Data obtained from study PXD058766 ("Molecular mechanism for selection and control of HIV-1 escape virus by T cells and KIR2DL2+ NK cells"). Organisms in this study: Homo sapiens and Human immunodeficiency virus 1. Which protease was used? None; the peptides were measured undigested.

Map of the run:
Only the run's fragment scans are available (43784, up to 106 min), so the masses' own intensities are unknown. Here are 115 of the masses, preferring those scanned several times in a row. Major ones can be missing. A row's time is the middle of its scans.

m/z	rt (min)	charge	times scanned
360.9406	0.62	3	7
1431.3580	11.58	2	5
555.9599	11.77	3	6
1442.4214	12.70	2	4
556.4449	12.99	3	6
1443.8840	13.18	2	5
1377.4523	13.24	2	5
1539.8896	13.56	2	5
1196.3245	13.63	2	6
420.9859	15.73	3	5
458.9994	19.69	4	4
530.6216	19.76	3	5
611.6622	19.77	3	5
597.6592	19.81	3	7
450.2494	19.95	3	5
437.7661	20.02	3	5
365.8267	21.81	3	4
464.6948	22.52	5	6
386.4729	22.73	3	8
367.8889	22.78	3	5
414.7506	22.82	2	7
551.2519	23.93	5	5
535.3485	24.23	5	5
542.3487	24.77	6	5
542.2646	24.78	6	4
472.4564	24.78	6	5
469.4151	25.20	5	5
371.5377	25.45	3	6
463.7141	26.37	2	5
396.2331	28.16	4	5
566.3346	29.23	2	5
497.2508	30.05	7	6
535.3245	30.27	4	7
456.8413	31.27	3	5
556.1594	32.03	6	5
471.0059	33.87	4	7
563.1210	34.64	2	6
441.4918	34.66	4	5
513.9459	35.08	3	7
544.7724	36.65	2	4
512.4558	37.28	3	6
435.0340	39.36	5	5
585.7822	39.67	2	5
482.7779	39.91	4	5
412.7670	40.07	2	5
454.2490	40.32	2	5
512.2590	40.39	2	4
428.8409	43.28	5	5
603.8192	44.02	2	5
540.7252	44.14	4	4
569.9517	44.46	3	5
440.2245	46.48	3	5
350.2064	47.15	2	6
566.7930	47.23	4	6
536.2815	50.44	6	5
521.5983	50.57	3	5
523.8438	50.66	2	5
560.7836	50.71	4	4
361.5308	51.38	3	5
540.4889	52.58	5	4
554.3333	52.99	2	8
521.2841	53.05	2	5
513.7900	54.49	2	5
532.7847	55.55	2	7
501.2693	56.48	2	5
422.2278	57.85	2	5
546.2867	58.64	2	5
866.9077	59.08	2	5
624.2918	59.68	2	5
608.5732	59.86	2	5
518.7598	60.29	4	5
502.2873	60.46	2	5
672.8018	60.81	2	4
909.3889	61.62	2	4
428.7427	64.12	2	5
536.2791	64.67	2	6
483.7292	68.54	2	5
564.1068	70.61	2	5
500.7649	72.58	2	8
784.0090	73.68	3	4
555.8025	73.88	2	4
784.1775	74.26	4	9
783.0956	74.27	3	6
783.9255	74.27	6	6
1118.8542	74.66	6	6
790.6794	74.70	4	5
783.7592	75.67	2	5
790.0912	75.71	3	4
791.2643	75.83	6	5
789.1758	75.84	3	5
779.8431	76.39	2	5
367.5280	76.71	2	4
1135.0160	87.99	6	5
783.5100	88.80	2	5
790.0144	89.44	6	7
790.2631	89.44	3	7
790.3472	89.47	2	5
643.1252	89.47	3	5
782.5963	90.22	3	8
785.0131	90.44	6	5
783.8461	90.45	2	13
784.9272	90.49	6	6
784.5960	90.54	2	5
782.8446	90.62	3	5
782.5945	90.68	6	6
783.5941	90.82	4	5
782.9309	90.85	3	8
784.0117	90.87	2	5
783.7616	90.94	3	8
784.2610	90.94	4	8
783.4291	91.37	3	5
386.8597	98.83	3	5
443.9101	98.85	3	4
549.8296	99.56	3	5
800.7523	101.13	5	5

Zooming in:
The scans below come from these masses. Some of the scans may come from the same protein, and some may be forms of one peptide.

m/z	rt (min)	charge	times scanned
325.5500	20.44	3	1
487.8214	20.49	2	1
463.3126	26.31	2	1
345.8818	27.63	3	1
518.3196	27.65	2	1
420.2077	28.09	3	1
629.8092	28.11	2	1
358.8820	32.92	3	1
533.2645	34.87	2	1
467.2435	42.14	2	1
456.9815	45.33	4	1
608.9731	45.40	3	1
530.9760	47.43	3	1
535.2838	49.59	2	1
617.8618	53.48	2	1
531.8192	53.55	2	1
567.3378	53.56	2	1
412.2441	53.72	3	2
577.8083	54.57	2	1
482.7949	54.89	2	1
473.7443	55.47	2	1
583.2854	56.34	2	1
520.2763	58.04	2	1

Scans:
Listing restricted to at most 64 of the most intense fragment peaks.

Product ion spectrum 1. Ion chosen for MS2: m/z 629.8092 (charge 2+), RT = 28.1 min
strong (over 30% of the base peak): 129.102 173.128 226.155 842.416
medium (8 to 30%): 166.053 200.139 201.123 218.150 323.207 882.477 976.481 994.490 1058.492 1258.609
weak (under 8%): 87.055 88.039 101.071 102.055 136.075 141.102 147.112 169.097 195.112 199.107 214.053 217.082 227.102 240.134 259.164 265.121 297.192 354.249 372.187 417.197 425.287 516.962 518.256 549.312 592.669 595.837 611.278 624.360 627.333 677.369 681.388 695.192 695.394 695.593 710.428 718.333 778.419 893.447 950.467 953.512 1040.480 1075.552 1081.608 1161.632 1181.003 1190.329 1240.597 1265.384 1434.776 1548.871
Interpretation: TVTDPKNHTVM(ox), confident
Explained peaks: 87.06 imm N; 88.04 imm D; 102.06 y1-CH4SO; 166.05 y1; 173.13 a2; 201.12 b2; 265.12 y2; 417.20 b4; 677.37 PKNHTV internal; 778.42 y7-CH4SO; 842.42 y7; 893.45 b8; 976.48 b9-H2O; 994.49 b9; 1040.48 y9-H2O; 1058.49 y9; 1075.55 b10-H2O; 1258.61 prec

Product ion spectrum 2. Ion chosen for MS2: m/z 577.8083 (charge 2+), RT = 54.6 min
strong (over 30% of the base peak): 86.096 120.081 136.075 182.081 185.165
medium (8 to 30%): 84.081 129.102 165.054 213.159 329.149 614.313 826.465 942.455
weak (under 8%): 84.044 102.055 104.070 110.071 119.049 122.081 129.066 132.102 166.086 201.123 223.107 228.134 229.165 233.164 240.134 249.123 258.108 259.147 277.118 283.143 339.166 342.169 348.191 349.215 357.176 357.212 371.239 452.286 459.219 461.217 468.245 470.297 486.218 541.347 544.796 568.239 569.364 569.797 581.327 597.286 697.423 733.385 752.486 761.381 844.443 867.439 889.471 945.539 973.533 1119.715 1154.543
Interpretation: VIKEVQEFY, confident
Explained peaks: 84.04 imm E-H2O; 84.08 imm K-NH3; 86.10 imm L/I; 102.06 imm E; 120.08 imm F; 136.08 imm Y; 182.08 y1; 185.17 a2; 213.16 b2; 228.13 VQ internal; 249.12 EF-CO internal; 258.11 QE internal; 277.12 EF internal; 329.15 y2; 339.17 EVQ-H2O internal; 349.22 b6 2+; 357.18 EVQ internal; 357.21 KEV internal; 452.29 b4-H2O; 470.30 b4; 486.22 EVQE internal; 568.24 y4-H2O; 569.36 b5; 697.42 b6; 826.47 b7; 942.46 y7; 945.54 a8; 973.53 b8

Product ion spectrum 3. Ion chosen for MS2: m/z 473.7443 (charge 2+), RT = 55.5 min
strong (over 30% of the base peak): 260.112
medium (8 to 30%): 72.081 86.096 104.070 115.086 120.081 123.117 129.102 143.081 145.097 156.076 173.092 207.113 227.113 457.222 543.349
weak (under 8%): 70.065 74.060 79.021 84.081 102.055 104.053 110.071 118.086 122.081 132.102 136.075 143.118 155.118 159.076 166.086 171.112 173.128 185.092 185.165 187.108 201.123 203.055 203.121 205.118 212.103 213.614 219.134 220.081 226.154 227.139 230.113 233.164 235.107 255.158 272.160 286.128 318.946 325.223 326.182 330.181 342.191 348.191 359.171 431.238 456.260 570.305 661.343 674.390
Interpretation: AASFIMVAH, confident
Explained peaks: 72.08 imm V; 86.10 imm L/I; 104.05 imm M; 110.07 imm H; 115.09 a2; 120.08 imm F; 143.08 b2; 156.08 y1; 212.10 b3-H2O; 227.11 y2; 230.11 b3; 326.18 y3; 330.18 SFI-H2O internal; 348.19 SFI internal; 359.17 b4-H2O; 457.22 y4; 570.31 y5

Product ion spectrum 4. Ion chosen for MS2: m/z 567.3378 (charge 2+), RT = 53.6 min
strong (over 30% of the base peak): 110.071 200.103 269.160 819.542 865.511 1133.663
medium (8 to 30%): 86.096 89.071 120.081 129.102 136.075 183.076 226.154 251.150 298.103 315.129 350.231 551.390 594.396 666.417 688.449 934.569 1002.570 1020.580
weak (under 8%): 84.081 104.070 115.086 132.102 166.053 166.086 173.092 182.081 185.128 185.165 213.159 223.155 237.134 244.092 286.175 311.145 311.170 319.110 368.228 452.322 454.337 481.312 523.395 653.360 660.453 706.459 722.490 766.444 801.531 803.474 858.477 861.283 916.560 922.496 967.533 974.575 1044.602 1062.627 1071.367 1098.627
Interpretation: AQDPKLLVHL, confident
Explained peaks: 84.08 imm K-NH3; 86.10 imm L/I; 110.07 imm H; 132.10 y1; 183.08 b2-NH3; 185.17 LV-CO internal; 200.10 b2; 213.16 LV internal; 226.15 PK internal; 237.13 VH internal; 244.09 QD internal; 251.15 y2-H2O; 269.16 y2; 298.10 b3-NH3; 315.13 b3; 368.23 y3; 452.32 PKLL internal; 454.34 KLLV internal; 481.31 y4; 551.39 PKLLV internal; 594.40 y5; 653.36 b6; 688.45 PKLLVH internal; 722.49 y6; 766.44 b7; 819.54 y7; 865.51 b8; 916.56 y8-H2O; 934.57 y8; 974.58 a9; 1002.57 b9; 1062.63 y9; 1133.66 prec

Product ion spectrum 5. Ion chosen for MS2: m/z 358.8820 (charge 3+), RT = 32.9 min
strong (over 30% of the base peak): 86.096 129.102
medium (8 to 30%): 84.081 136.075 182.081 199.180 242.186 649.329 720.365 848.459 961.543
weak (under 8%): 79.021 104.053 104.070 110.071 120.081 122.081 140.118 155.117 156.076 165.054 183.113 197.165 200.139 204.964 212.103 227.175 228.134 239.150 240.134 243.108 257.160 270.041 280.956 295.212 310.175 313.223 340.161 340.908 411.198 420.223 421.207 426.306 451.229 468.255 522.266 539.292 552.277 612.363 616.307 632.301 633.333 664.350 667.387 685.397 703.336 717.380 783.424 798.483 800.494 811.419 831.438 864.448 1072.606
Interpretation: IIKAPNQKY, confident
Explained peaks: 84.08 imm K-NH3; 86.10 imm L/I; 136.08 imm Y; 182.08 y1; 199.18 a2; 200.14 KA internal; 212.10 PN internal; 227.18 b2; 242.19 IK internal; 243.11 NQ internal; 257.16 QK internal; 310.18 y2; 313.22 IKA internal; 340.16 PNQ internal; 411.20 APNQ internal; 420.22 y3-H2O; 421.21 y3-NH3; 426.31 b4; 468.26 PNQK internal; 552.28 y4; 632.30 y5-NH3; 649.33 y5; 703.34 y6-NH3; 720.37 y6; 831.44 y7-NH3; 848.46 y7; 961.54 y8

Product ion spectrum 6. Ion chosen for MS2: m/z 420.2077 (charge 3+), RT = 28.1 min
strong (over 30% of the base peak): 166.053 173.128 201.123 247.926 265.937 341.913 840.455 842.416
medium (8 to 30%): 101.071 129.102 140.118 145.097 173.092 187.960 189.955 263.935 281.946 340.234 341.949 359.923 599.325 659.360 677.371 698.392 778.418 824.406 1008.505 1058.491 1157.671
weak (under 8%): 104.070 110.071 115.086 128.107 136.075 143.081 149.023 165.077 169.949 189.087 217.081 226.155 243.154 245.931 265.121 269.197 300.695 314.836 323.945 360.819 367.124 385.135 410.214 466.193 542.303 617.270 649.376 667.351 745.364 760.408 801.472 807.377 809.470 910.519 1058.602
The same neutral mass as scan 1, in a different charge state and at about the same time. The peaks in common include scan 1's b2, y1, y2, y7 and y9.
Interpretation: TVTDPKNHTVM(ox), confident
Explained peaks: 110.07 imm H; 166.05 y1; 173.13 a2; 201.12 b2; 265.12 y2; 617.27 y5; 677.37 PKNHTV internal; 745.36 y6; 778.42 y7-CH4SO; 824.41 y7-H2O; 842.42 y7; 1058.49 y9

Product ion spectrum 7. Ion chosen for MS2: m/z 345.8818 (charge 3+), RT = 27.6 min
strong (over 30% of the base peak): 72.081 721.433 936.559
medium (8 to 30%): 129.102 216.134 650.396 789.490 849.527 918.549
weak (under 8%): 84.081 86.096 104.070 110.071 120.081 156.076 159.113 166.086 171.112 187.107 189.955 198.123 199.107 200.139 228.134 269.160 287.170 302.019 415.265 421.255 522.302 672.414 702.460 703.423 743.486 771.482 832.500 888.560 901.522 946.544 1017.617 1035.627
Interpretation: VSKAKTRVF, confident
Explained peaks: 72.08 imm V; 84.08 imm K-NH3; 120.08 imm F; 159.11 a2; 166.09 y1; 187.11 b2; 198.12 SK-H2O internal; 200.14 KA internal; 216.13 SK internal; 269.16 SKA-H2O internal; 287.17 SKA internal; 415.27 SKAK internal; 421.26 y3; 522.30 y4; 650.40 y5; 703.42 y6-H2O; 721.43 y6; 743.49 a7; 771.48 b7; 832.50 y7-NH3; 849.53 y7; 918.55 y8-H2O; 936.56 y8; 1035.63 prec

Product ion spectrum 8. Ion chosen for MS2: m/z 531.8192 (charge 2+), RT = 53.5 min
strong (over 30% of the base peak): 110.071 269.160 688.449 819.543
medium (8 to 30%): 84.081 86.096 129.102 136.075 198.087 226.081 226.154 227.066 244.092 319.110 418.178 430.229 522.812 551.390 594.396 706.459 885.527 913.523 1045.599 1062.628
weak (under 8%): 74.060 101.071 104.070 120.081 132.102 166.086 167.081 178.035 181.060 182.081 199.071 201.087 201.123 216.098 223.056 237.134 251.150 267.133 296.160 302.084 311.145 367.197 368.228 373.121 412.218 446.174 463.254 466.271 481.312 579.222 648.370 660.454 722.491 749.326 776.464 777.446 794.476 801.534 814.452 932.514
Relative to scan 4, this peptide measures about 71.04 Da lighter. Shared peaks include scan 4's y1, y2, y3, y4, y5, y6 and y7. Shifted by that mass: that scan's b3 to 244.09 (b2 here), b8 to 794.48 (b7 here).
Interpretation: QDPKLLVHL, confident
Explained peaks: 84.08 imm K-NH3; 86.10 imm L/I; 101.07 a1; 110.07 imm H; 132.10 y1; 216.10 a2; 226.08 b2-H2O; 226.15 PK internal; 227.07 b2-NH3; 237.13 VH internal; 244.09 b2; 251.15 y2-H2O; 269.16 y2; 368.23 y3; 466.27 b8 2+; 481.31 y4; 522.81 prec-H2O 2+; 551.39 PKLLV internal; 594.40 y5; 688.45 PKLLVH internal; 722.49 y6; 776.46 b7-H2O; 777.45 b7-NH3; 794.48 b7; 819.54 y7; 913.52 b8-H2O; 1062.63 prec

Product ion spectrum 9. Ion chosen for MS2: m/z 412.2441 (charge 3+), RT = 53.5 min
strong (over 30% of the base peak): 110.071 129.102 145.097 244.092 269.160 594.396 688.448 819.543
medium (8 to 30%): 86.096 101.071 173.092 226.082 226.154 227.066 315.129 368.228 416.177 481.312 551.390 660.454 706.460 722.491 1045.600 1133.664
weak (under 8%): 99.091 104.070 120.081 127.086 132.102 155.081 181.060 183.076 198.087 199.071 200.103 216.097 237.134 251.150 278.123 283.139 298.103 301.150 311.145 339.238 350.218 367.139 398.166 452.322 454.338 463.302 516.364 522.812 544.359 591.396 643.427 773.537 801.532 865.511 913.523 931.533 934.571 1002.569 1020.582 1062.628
Relative to scan 4, this peptide measures about 101.05 Da heavier. The peaks in common include scan 4's y2, y3, y4, y5, y6, y7, y8 and y9. Moved by the same mass: that scan's b2 to 301.15 (b3 here), b3 to 416.18 (b4 here).
Interpretation: TAQDPKLLVHL, confident
Explained peaks: 86.10 imm L/I; 101.07 imm Q; 110.07 imm H; 132.10 y1; 145.10 a2; 155.08 b2-H2O; 173.09 b2; 200.10 AQ internal; 216.10 QD-CO internal; 226.15 PK internal; 237.13 VH internal; 244.09 QD internal; 251.15 y2-H2O; 269.16 y2; 283.14 b3-H2O; 301.15 b3; 315.13 AQD internal; 339.24 PKL internal; 350.22 y3-H2O; 368.23 y3; 398.17 b4-H2O; 416.18 b4; 452.32 PKLL internal; 454.34 KLLV internal; 463.30 y4-H2O; 481.31 y4; 522.81 y9-H2O 2+; 551.39 PKLLV internal; 594.40 y5; 688.45 PKLLVH internal; 722.49 y6; 819.54 y7; 934.57 y8; 1045.60 y9-NH3; 1062.63 y9; 1133.66 y10

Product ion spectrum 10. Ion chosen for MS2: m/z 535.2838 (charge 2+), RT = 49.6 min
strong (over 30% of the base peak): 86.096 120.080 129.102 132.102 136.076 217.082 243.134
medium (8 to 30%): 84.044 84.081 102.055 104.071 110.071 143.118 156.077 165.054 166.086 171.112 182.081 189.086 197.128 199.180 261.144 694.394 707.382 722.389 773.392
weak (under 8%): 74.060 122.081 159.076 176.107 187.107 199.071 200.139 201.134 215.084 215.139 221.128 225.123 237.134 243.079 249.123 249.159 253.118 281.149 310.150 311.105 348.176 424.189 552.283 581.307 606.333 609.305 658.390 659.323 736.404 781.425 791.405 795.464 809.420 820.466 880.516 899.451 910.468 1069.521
Interpretation: VAKM(ox)YISEL, confident
Explained peaks: 84.04 imm E-H2O; 84.08 imm K-NH3; 86.10 imm L/I; 102.06 imm E; 132.10 y1; 136.08 imm Y; 143.12 a2; 171.11 b2; 243.13 y2-H2O; 261.14 y2; 348.18 y3; 424.19 M(ox)YI internal; 552.28 KM(ox)YI internal; 581.31 a5; 609.31 b5; 658.39 b6-CH4SO; 694.39 a6; 722.39 b6; 781.43 a7; 791.41 b7-H2O; 809.42 b7; 899.45 y7

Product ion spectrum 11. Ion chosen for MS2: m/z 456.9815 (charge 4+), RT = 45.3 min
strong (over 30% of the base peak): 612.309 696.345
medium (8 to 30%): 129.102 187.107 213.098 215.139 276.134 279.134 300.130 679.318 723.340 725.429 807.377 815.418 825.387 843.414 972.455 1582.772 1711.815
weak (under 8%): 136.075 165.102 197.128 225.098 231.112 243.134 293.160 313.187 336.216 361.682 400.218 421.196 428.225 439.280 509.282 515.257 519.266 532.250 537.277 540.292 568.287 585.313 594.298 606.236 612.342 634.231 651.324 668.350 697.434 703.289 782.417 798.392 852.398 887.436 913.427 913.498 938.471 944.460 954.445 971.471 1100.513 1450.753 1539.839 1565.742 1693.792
Interpretation: LEYRTFQFQPSKSHG, confident
Explained peaks: 136.08 imm Y; 213.10 y2; 215.14 a2; 225.10 SH internal; 243.13 b2; 276.13 FQ internal; 300.13 y3; 313.19 PSK internal; 361.68 y7-H2O 2+; 400.22 PSKS internal; 428.23 y4; 515.26 y5; 537.28 PSKSH internal; 568.29 YRTF internal; 594.30 y6-H2O; 612.31 y6; 723.34 y7-NH3; 798.39 b13-NH3 2+; 887.44 y8; 938.47 b7; 1565.74 y13-NH3; 1582.77 y13; 1693.79 y14-H2O; 1711.82 y14

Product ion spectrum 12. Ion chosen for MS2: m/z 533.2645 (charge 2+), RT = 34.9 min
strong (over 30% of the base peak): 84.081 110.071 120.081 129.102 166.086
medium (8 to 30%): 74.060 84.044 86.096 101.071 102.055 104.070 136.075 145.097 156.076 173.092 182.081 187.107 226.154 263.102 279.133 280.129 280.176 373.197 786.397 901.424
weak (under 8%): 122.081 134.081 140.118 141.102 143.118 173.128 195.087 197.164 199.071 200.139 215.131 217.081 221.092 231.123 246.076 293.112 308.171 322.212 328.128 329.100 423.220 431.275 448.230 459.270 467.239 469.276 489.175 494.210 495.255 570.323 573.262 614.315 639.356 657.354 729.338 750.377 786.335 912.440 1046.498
Interpretation: TAKPATSENF, confident
Explained peaks: 74.06 a1; 84.04 imm E-H2O; 84.08 imm K-NH3; 102.06 imm E; 120.08 imm F; 145.10 a2; 166.09 y1; 173.09 b2; 263.10 y2-NH3; 280.13 y2; 469.28 b5; 570.32 b6; 657.35 b7; 786.40 b8

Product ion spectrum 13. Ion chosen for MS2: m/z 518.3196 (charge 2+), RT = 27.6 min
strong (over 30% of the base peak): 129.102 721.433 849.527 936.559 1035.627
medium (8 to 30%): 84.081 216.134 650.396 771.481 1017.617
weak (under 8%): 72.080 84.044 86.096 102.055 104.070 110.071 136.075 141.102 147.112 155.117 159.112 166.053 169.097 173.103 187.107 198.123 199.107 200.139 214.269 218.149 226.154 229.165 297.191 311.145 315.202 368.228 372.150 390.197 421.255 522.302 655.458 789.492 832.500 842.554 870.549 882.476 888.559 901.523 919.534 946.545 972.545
The same neutral mass as scan 7, in a different charge state and at about the same time. The peaks in common include that scan's b2, b7, y3, y4, y5, y6, y7 and y8.
Interpretation: VSKAKTRVF, confident
Explained peaks: 72.08 imm V; 84.08 imm K-NH3; 159.11 a2; 169.10 b2-H2O; 187.11 b2; 297.19 b3-H2O; 315.20 b3; 368.23 b4-H2O; 421.26 y3; 522.30 y4; 650.40 y5; 721.43 y6; 771.48 b7; 832.50 y7-NH3; 842.55 a8; 849.53 y7; 870.55 b8; 919.53 y8-NH3; 936.56 y8; 1035.63 prec

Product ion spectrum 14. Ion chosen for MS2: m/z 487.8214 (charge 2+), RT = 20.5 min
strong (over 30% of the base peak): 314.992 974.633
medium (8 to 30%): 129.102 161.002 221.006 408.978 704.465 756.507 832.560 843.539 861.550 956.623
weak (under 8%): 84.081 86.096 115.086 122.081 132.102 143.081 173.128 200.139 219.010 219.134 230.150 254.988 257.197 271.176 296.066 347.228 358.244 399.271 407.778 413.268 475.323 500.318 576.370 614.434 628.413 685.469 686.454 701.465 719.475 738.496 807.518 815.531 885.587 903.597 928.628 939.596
Interpretation: AAKKTKKSL, confident
Explained peaks: 84.08 imm K-NH3; 86.10 imm L/I; 115.09 a2; 132.10 y1; 143.08 b2; 200.14 b4 2+; 219.13 y2; 271.18 b3; 347.23 y3; 358.24 KKT internal; 399.27 b4; 407.78 y7-H2O 2+; 413.27 b8-H2O 2+; 475.32 y4; 500.32 b5; 576.37 y5; 628.41 b6; 686.45 y6-H2O; 704.47 y6; 738.50 b7-H2O; 756.51 b7; 815.53 y7-NH3; 832.56 y7; 843.54 b8; 885.59 y8-H2O; 903.60 y8; 974.63 prec

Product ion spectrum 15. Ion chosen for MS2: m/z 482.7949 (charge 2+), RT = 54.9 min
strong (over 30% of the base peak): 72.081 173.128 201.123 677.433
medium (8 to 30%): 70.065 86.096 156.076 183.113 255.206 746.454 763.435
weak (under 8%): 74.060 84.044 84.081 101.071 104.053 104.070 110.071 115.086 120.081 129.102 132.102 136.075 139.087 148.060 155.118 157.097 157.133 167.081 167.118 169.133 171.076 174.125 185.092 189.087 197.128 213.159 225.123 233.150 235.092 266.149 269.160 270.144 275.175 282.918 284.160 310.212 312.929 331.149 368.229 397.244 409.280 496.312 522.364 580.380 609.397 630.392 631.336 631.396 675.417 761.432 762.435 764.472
Interpretation: VTSPVLVIH, confident
Explained peaks: 70.07 imm P; 72.08 imm V; 74.06 imm T; 86.10 imm L/I; 110.07 imm H; 156.08 y1; 157.10 SP-CO internal; 167.08 SP-H2O internal; 169.13 PV-CO internal; 171.08 TS-H2O internal; 173.13 a2; 183.11 b2-H2O; 185.09 SP internal; 189.09 TS internal; 197.13 PV internal; 201.12 b2; 213.16 VL internal; 266.15 SPV-H2O internal; 269.16 y2; 270.14 b3-H2O; 284.16 SPV internal; 310.21 PVL internal; 368.23 y3; 397.24 SPVL internal; 409.28 PVLV internal; 522.36 PVLVI internal; 580.38 y5; 677.43 y6; 746.45 y7-H2O; 764.47 y7

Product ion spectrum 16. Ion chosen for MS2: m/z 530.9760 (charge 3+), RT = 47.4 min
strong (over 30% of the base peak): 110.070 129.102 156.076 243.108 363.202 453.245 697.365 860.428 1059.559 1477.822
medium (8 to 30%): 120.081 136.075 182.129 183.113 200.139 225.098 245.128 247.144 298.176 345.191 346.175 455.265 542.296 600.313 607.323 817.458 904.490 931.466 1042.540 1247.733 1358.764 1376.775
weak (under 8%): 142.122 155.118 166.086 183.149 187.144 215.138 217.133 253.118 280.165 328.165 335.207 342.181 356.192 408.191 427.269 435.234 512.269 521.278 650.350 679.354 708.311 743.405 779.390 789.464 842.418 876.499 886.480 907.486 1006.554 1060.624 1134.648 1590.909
Interpretation: ITELKVKEFENIK, probable
Explained peaks: 120.08 imm F; 129.10 y1-H2O; 187.14 a2; 215.14 b2; 650.35 y5; 779.39 y6; 907.49 y7; 1006.55 y8; 1134.65 y9; 1247.73 y10; 1358.76 y11-H2O; 1376.78 y11; 1477.82 y12; 1590.91 prec
Probably co-isolated: KAYPFPLSH, charge 2, m/z 530.28; its peaks: 156.08 y1; 200.14 b2; 243.11 y2; 356.19 y3; 363.20 b3; 453.25 y4; 600.31 y5; 607.32 b5; 697.37 y6; 817.46 b7; 860.43 y7; 904.49 b8; 931.47 y8

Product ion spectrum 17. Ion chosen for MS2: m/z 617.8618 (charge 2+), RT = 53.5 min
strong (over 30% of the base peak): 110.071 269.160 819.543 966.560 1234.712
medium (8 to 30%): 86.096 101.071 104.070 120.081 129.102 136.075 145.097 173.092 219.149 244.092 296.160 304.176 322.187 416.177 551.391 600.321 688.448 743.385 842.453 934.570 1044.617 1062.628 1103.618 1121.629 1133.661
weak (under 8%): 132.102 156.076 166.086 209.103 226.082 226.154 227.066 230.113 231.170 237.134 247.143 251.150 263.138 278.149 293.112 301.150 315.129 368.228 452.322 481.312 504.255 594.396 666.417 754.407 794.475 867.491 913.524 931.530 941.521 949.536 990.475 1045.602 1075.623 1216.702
Same neutral mass as scan 9, at another charge and at about the same time. Recurring here: scan 9's y2, y3, y4, y5, y7, y8, y9 and y10.
Interpretation: TAQDPKLLVHL, confident
Explained peaks: 86.10 imm L/I; 101.07 imm Q; 110.07 imm H; 132.10 y1; 145.10 a2; 173.09 b2; 226.15 PK internal; 237.13 VH internal; 244.09 QD internal; 251.15 y2-H2O; 269.16 y2; 301.15 b3; 315.13 AQD internal; 368.23 y3; 416.18 b4; 452.32 PKLL internal; 481.31 y4; 551.39 PKLLV internal; 594.40 y5; 688.45 PKLLVH internal; 754.41 b7; 819.54 y7; 867.49 b8; 934.57 y8; 949.54 b9-NH3; 966.56 b9; 1044.62 y9-H2O; 1045.60 y9-NH3; 1062.63 y9; 1075.62 a10; 1103.62 b10; 1133.66 y10; 1234.71 prec

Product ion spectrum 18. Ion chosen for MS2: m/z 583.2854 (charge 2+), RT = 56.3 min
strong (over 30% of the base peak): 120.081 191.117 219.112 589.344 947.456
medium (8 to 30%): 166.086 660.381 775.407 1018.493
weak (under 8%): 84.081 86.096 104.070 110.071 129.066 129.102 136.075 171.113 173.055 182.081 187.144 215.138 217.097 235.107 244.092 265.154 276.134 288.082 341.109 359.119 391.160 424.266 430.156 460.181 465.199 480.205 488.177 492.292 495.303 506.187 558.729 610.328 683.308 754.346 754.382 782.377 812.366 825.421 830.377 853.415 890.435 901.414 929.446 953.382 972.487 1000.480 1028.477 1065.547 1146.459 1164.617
Interpretation: FAGDDAPRAVF, confident
Explained peaks: 120.08 imm F; 129.07 AG internal; 166.09 y1; 171.11 AV internal; 173.06 GD internal; 191.12 a2; 219.11 b2; 244.09 AGD internal; 265.15 y2; 276.13 b3; 288.08 GDD internal; 359.12 AGDD internal; 391.16 b4; 424.27 PRAV internal; 488.18 b5-H2O; 492.29 y4; 506.19 b5; 589.34 y5; 660.38 y6; 775.41 y7; 812.37 b8-H2O; 830.38 b8; 890.44 y8; 901.41 b9; 929.45 y9-H2O; 947.46 y9; 972.49 a10; 1000.48 b10; 1018.49 y10

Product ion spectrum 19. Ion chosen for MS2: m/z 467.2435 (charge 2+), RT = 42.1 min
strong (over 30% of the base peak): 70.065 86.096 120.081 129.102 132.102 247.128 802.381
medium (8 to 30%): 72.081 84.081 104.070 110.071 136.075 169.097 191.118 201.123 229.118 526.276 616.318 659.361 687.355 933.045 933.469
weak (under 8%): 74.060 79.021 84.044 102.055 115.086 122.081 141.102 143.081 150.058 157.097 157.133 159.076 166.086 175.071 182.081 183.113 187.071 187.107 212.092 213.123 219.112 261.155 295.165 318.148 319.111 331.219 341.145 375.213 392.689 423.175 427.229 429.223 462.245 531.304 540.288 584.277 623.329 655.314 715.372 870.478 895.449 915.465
Interpretation: FARSPGADL, confident
Explained peaks: 70.07 imm P; 86.10 imm L/I; 120.08 imm F; 132.10 y1; 159.08 AD-CO internal; 187.07 AD internal; 191.12 a2; 219.11 b2; 229.12 y2-H2O; 247.13 y2; 341.15 PGAD internal; 375.21 b3; 392.69 b8-H2O 2+; 462.25 b4; 616.32 b6; 659.36 a7; 687.36 b7; 715.37 y7; 802.38 b8

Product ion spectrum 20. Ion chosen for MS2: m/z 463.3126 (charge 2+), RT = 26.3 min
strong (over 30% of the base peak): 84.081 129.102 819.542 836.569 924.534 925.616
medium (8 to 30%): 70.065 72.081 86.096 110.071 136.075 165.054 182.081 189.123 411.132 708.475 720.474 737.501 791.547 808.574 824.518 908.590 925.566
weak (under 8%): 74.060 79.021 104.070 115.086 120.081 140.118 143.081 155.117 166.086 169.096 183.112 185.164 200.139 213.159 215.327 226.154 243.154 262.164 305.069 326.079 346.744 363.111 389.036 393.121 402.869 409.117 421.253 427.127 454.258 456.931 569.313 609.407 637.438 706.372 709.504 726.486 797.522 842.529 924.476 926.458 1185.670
Interpretation: KAKKPALVA, confident
Explained peaks: 70.07 imm P; 72.08 imm V; 84.08 imm K-NH3; 86.10 imm L/I; 183.11 b2-NH3; 189.12 y2; 200.14 b2; 709.50 a7; 720.47 b7-NH3; 726.49 y7; 737.50 b7; 797.52 y8; 808.57 a8; 819.54 b8-NH3; 836.57 b8; 925.62 prec

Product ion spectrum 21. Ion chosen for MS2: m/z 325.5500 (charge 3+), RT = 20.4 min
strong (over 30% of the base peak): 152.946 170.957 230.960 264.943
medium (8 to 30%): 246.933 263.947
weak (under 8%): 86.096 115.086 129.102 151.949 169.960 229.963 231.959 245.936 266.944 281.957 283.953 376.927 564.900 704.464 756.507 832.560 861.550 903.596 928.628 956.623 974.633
The same neutral mass as scan 14, at another charge and at about the same time. Shared peaks include that scan's b7, y6, y7 and y8.
Interpretation: AAKKTKKSL, probable
Explained peaks: 86.10 imm L/I; 115.09 a2; 704.46 y6; 756.51 b7; 832.56 y7; 903.60 y8; 974.63 prec

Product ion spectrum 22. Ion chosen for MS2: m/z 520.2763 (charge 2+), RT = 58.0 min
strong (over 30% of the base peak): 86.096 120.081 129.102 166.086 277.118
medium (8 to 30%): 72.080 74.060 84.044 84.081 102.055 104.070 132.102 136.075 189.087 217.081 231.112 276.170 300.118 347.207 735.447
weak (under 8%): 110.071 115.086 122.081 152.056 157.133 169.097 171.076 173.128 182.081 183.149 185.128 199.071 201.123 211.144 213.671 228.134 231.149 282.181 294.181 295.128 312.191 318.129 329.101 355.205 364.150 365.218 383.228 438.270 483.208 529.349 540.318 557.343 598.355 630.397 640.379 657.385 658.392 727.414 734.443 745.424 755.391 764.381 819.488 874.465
Interpretation: FKAPITSEF, confident
Explained peaks: 74.06 imm T; 84.04 imm E-H2O; 84.08 imm K-NH3; 86.10 imm L/I; 102.06 imm E; 120.08 imm F; 166.09 y1; 169.10 AP internal; 171.08 TS-H2O internal; 183.15 PI-CO internal; 189.09 TS internal; 199.07 SE-H2O internal; 211.14 PI internal; 217.08 SE internal; 276.17 b2; 277.12 y2-H2O; 282.18 API internal; 294.18 PIT-H2O internal; 295.13 y2; 300.12 TSE-H2O internal; 312.19 PIT internal; 318.13 TSE internal; 347.21 b3; 364.15 y3-H2O; 383.23 APIT internal; 483.21 y4; 529.35 a5; 540.32 b5-NH3; 557.34 b5; 630.40 a6; 640.38 b6-H2O; 658.39 b6; 727.41 b7-H2O; 745.42 b7; 764.38 y7; 874.47 b8

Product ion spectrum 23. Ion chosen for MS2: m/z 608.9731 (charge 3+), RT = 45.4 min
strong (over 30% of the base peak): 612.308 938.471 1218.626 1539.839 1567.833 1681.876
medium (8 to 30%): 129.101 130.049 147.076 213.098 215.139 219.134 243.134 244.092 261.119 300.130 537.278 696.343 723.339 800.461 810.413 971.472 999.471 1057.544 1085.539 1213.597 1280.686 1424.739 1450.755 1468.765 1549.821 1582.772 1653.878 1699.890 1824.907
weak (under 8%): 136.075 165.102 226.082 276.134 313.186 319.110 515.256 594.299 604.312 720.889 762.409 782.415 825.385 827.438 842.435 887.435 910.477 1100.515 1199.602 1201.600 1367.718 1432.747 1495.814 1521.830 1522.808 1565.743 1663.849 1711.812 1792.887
Same neutral mass as scan 11, in a different charge state and at about the same time. Shared peaks include that scan's b7, y2, y3, y5, y6, y8, y13 and y14.
Interpretation: LEYRTFQFQPSKSHG, confident
Explained peaks: 136.08 imm Y; 213.10 y2; 215.14 a2; 243.13 b2; 300.13 y3; 313.19 PSK internal; 515.26 y5; 537.28 PSKSH internal; 594.30 y6-H2O; 612.31 y6; 723.34 y7-NH3; 782.42 a6; 810.41 b6; 887.44 y8; 910.48 a7; 938.47 b7; 1057.54 a8; 1085.54 b8; 1213.60 b9; 1565.74 y13-NH3; 1582.77 y13; 1711.81 y14; 1824.91 prec

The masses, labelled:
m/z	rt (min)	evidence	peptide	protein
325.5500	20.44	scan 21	AAKKTKKSL	RPL30
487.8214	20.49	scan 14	AAKKTKKSL	RPL30
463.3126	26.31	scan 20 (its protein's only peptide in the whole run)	KAKKPALVA	EEF1B2 (or a close relative) (rests on one peptide)
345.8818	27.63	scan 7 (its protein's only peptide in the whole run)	VSKAKTRVF	ABR (rests on one peptide)
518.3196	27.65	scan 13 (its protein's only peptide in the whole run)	VSKAKTRVF	ABR (rests on one peptide)
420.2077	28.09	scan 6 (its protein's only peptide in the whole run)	TVTDPKNHTVM(ox)	MTMR12 (rests on one peptide)
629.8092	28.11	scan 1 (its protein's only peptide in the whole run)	TVTDPKNHTVM(ox)	MTMR12 (rests on one peptide)
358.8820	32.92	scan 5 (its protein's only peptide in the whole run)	IIKAPNQKY	HERPUD2 (rests on one peptide)
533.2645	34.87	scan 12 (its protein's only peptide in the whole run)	TAKPATSENF	TMEM87B (rests on one peptide)
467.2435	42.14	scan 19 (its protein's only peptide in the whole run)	FARSPGADL	ACOX3 (rests on one peptide)
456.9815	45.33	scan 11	LEYRTFQFQPSKSHG	SCARB1
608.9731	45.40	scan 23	LEYRTFQFQPSKSHG	SCARB1
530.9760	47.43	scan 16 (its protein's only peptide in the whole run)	ITELKVKEFENIK	CEP290 (rests on one peptide)
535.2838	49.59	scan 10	VAKM(ox)YISEL	MACF1
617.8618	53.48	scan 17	TAQDPKLLVHL	SF3B2
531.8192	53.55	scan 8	QDPKLLVHL	SF3B2
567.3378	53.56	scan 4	AQDPKLLVHL	SF3B2
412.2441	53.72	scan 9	TAQDPKLLVHL	SF3B2
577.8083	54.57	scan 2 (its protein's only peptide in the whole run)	VIKEVQEFY	CD9 (rests on one peptide)
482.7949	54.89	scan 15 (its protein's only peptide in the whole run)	VTSPVLVIH	ABHD17C (rests on one peptide)
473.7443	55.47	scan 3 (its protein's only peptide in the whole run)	AASFIMVAH	MGST3 (rests on one peptide)
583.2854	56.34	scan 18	FAGDDAPRAVF	ACTB (or a close relative)
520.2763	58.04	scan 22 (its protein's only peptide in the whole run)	FKAPITSEF	AMMECR1L (rests on one peptide)

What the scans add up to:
- Scans 4, 8, 9 and 17: 3 peptides of Splicing factor 3B subunit 2 (SF3B2, Q13435). These scans cover residues 481-491 of its 895 residues.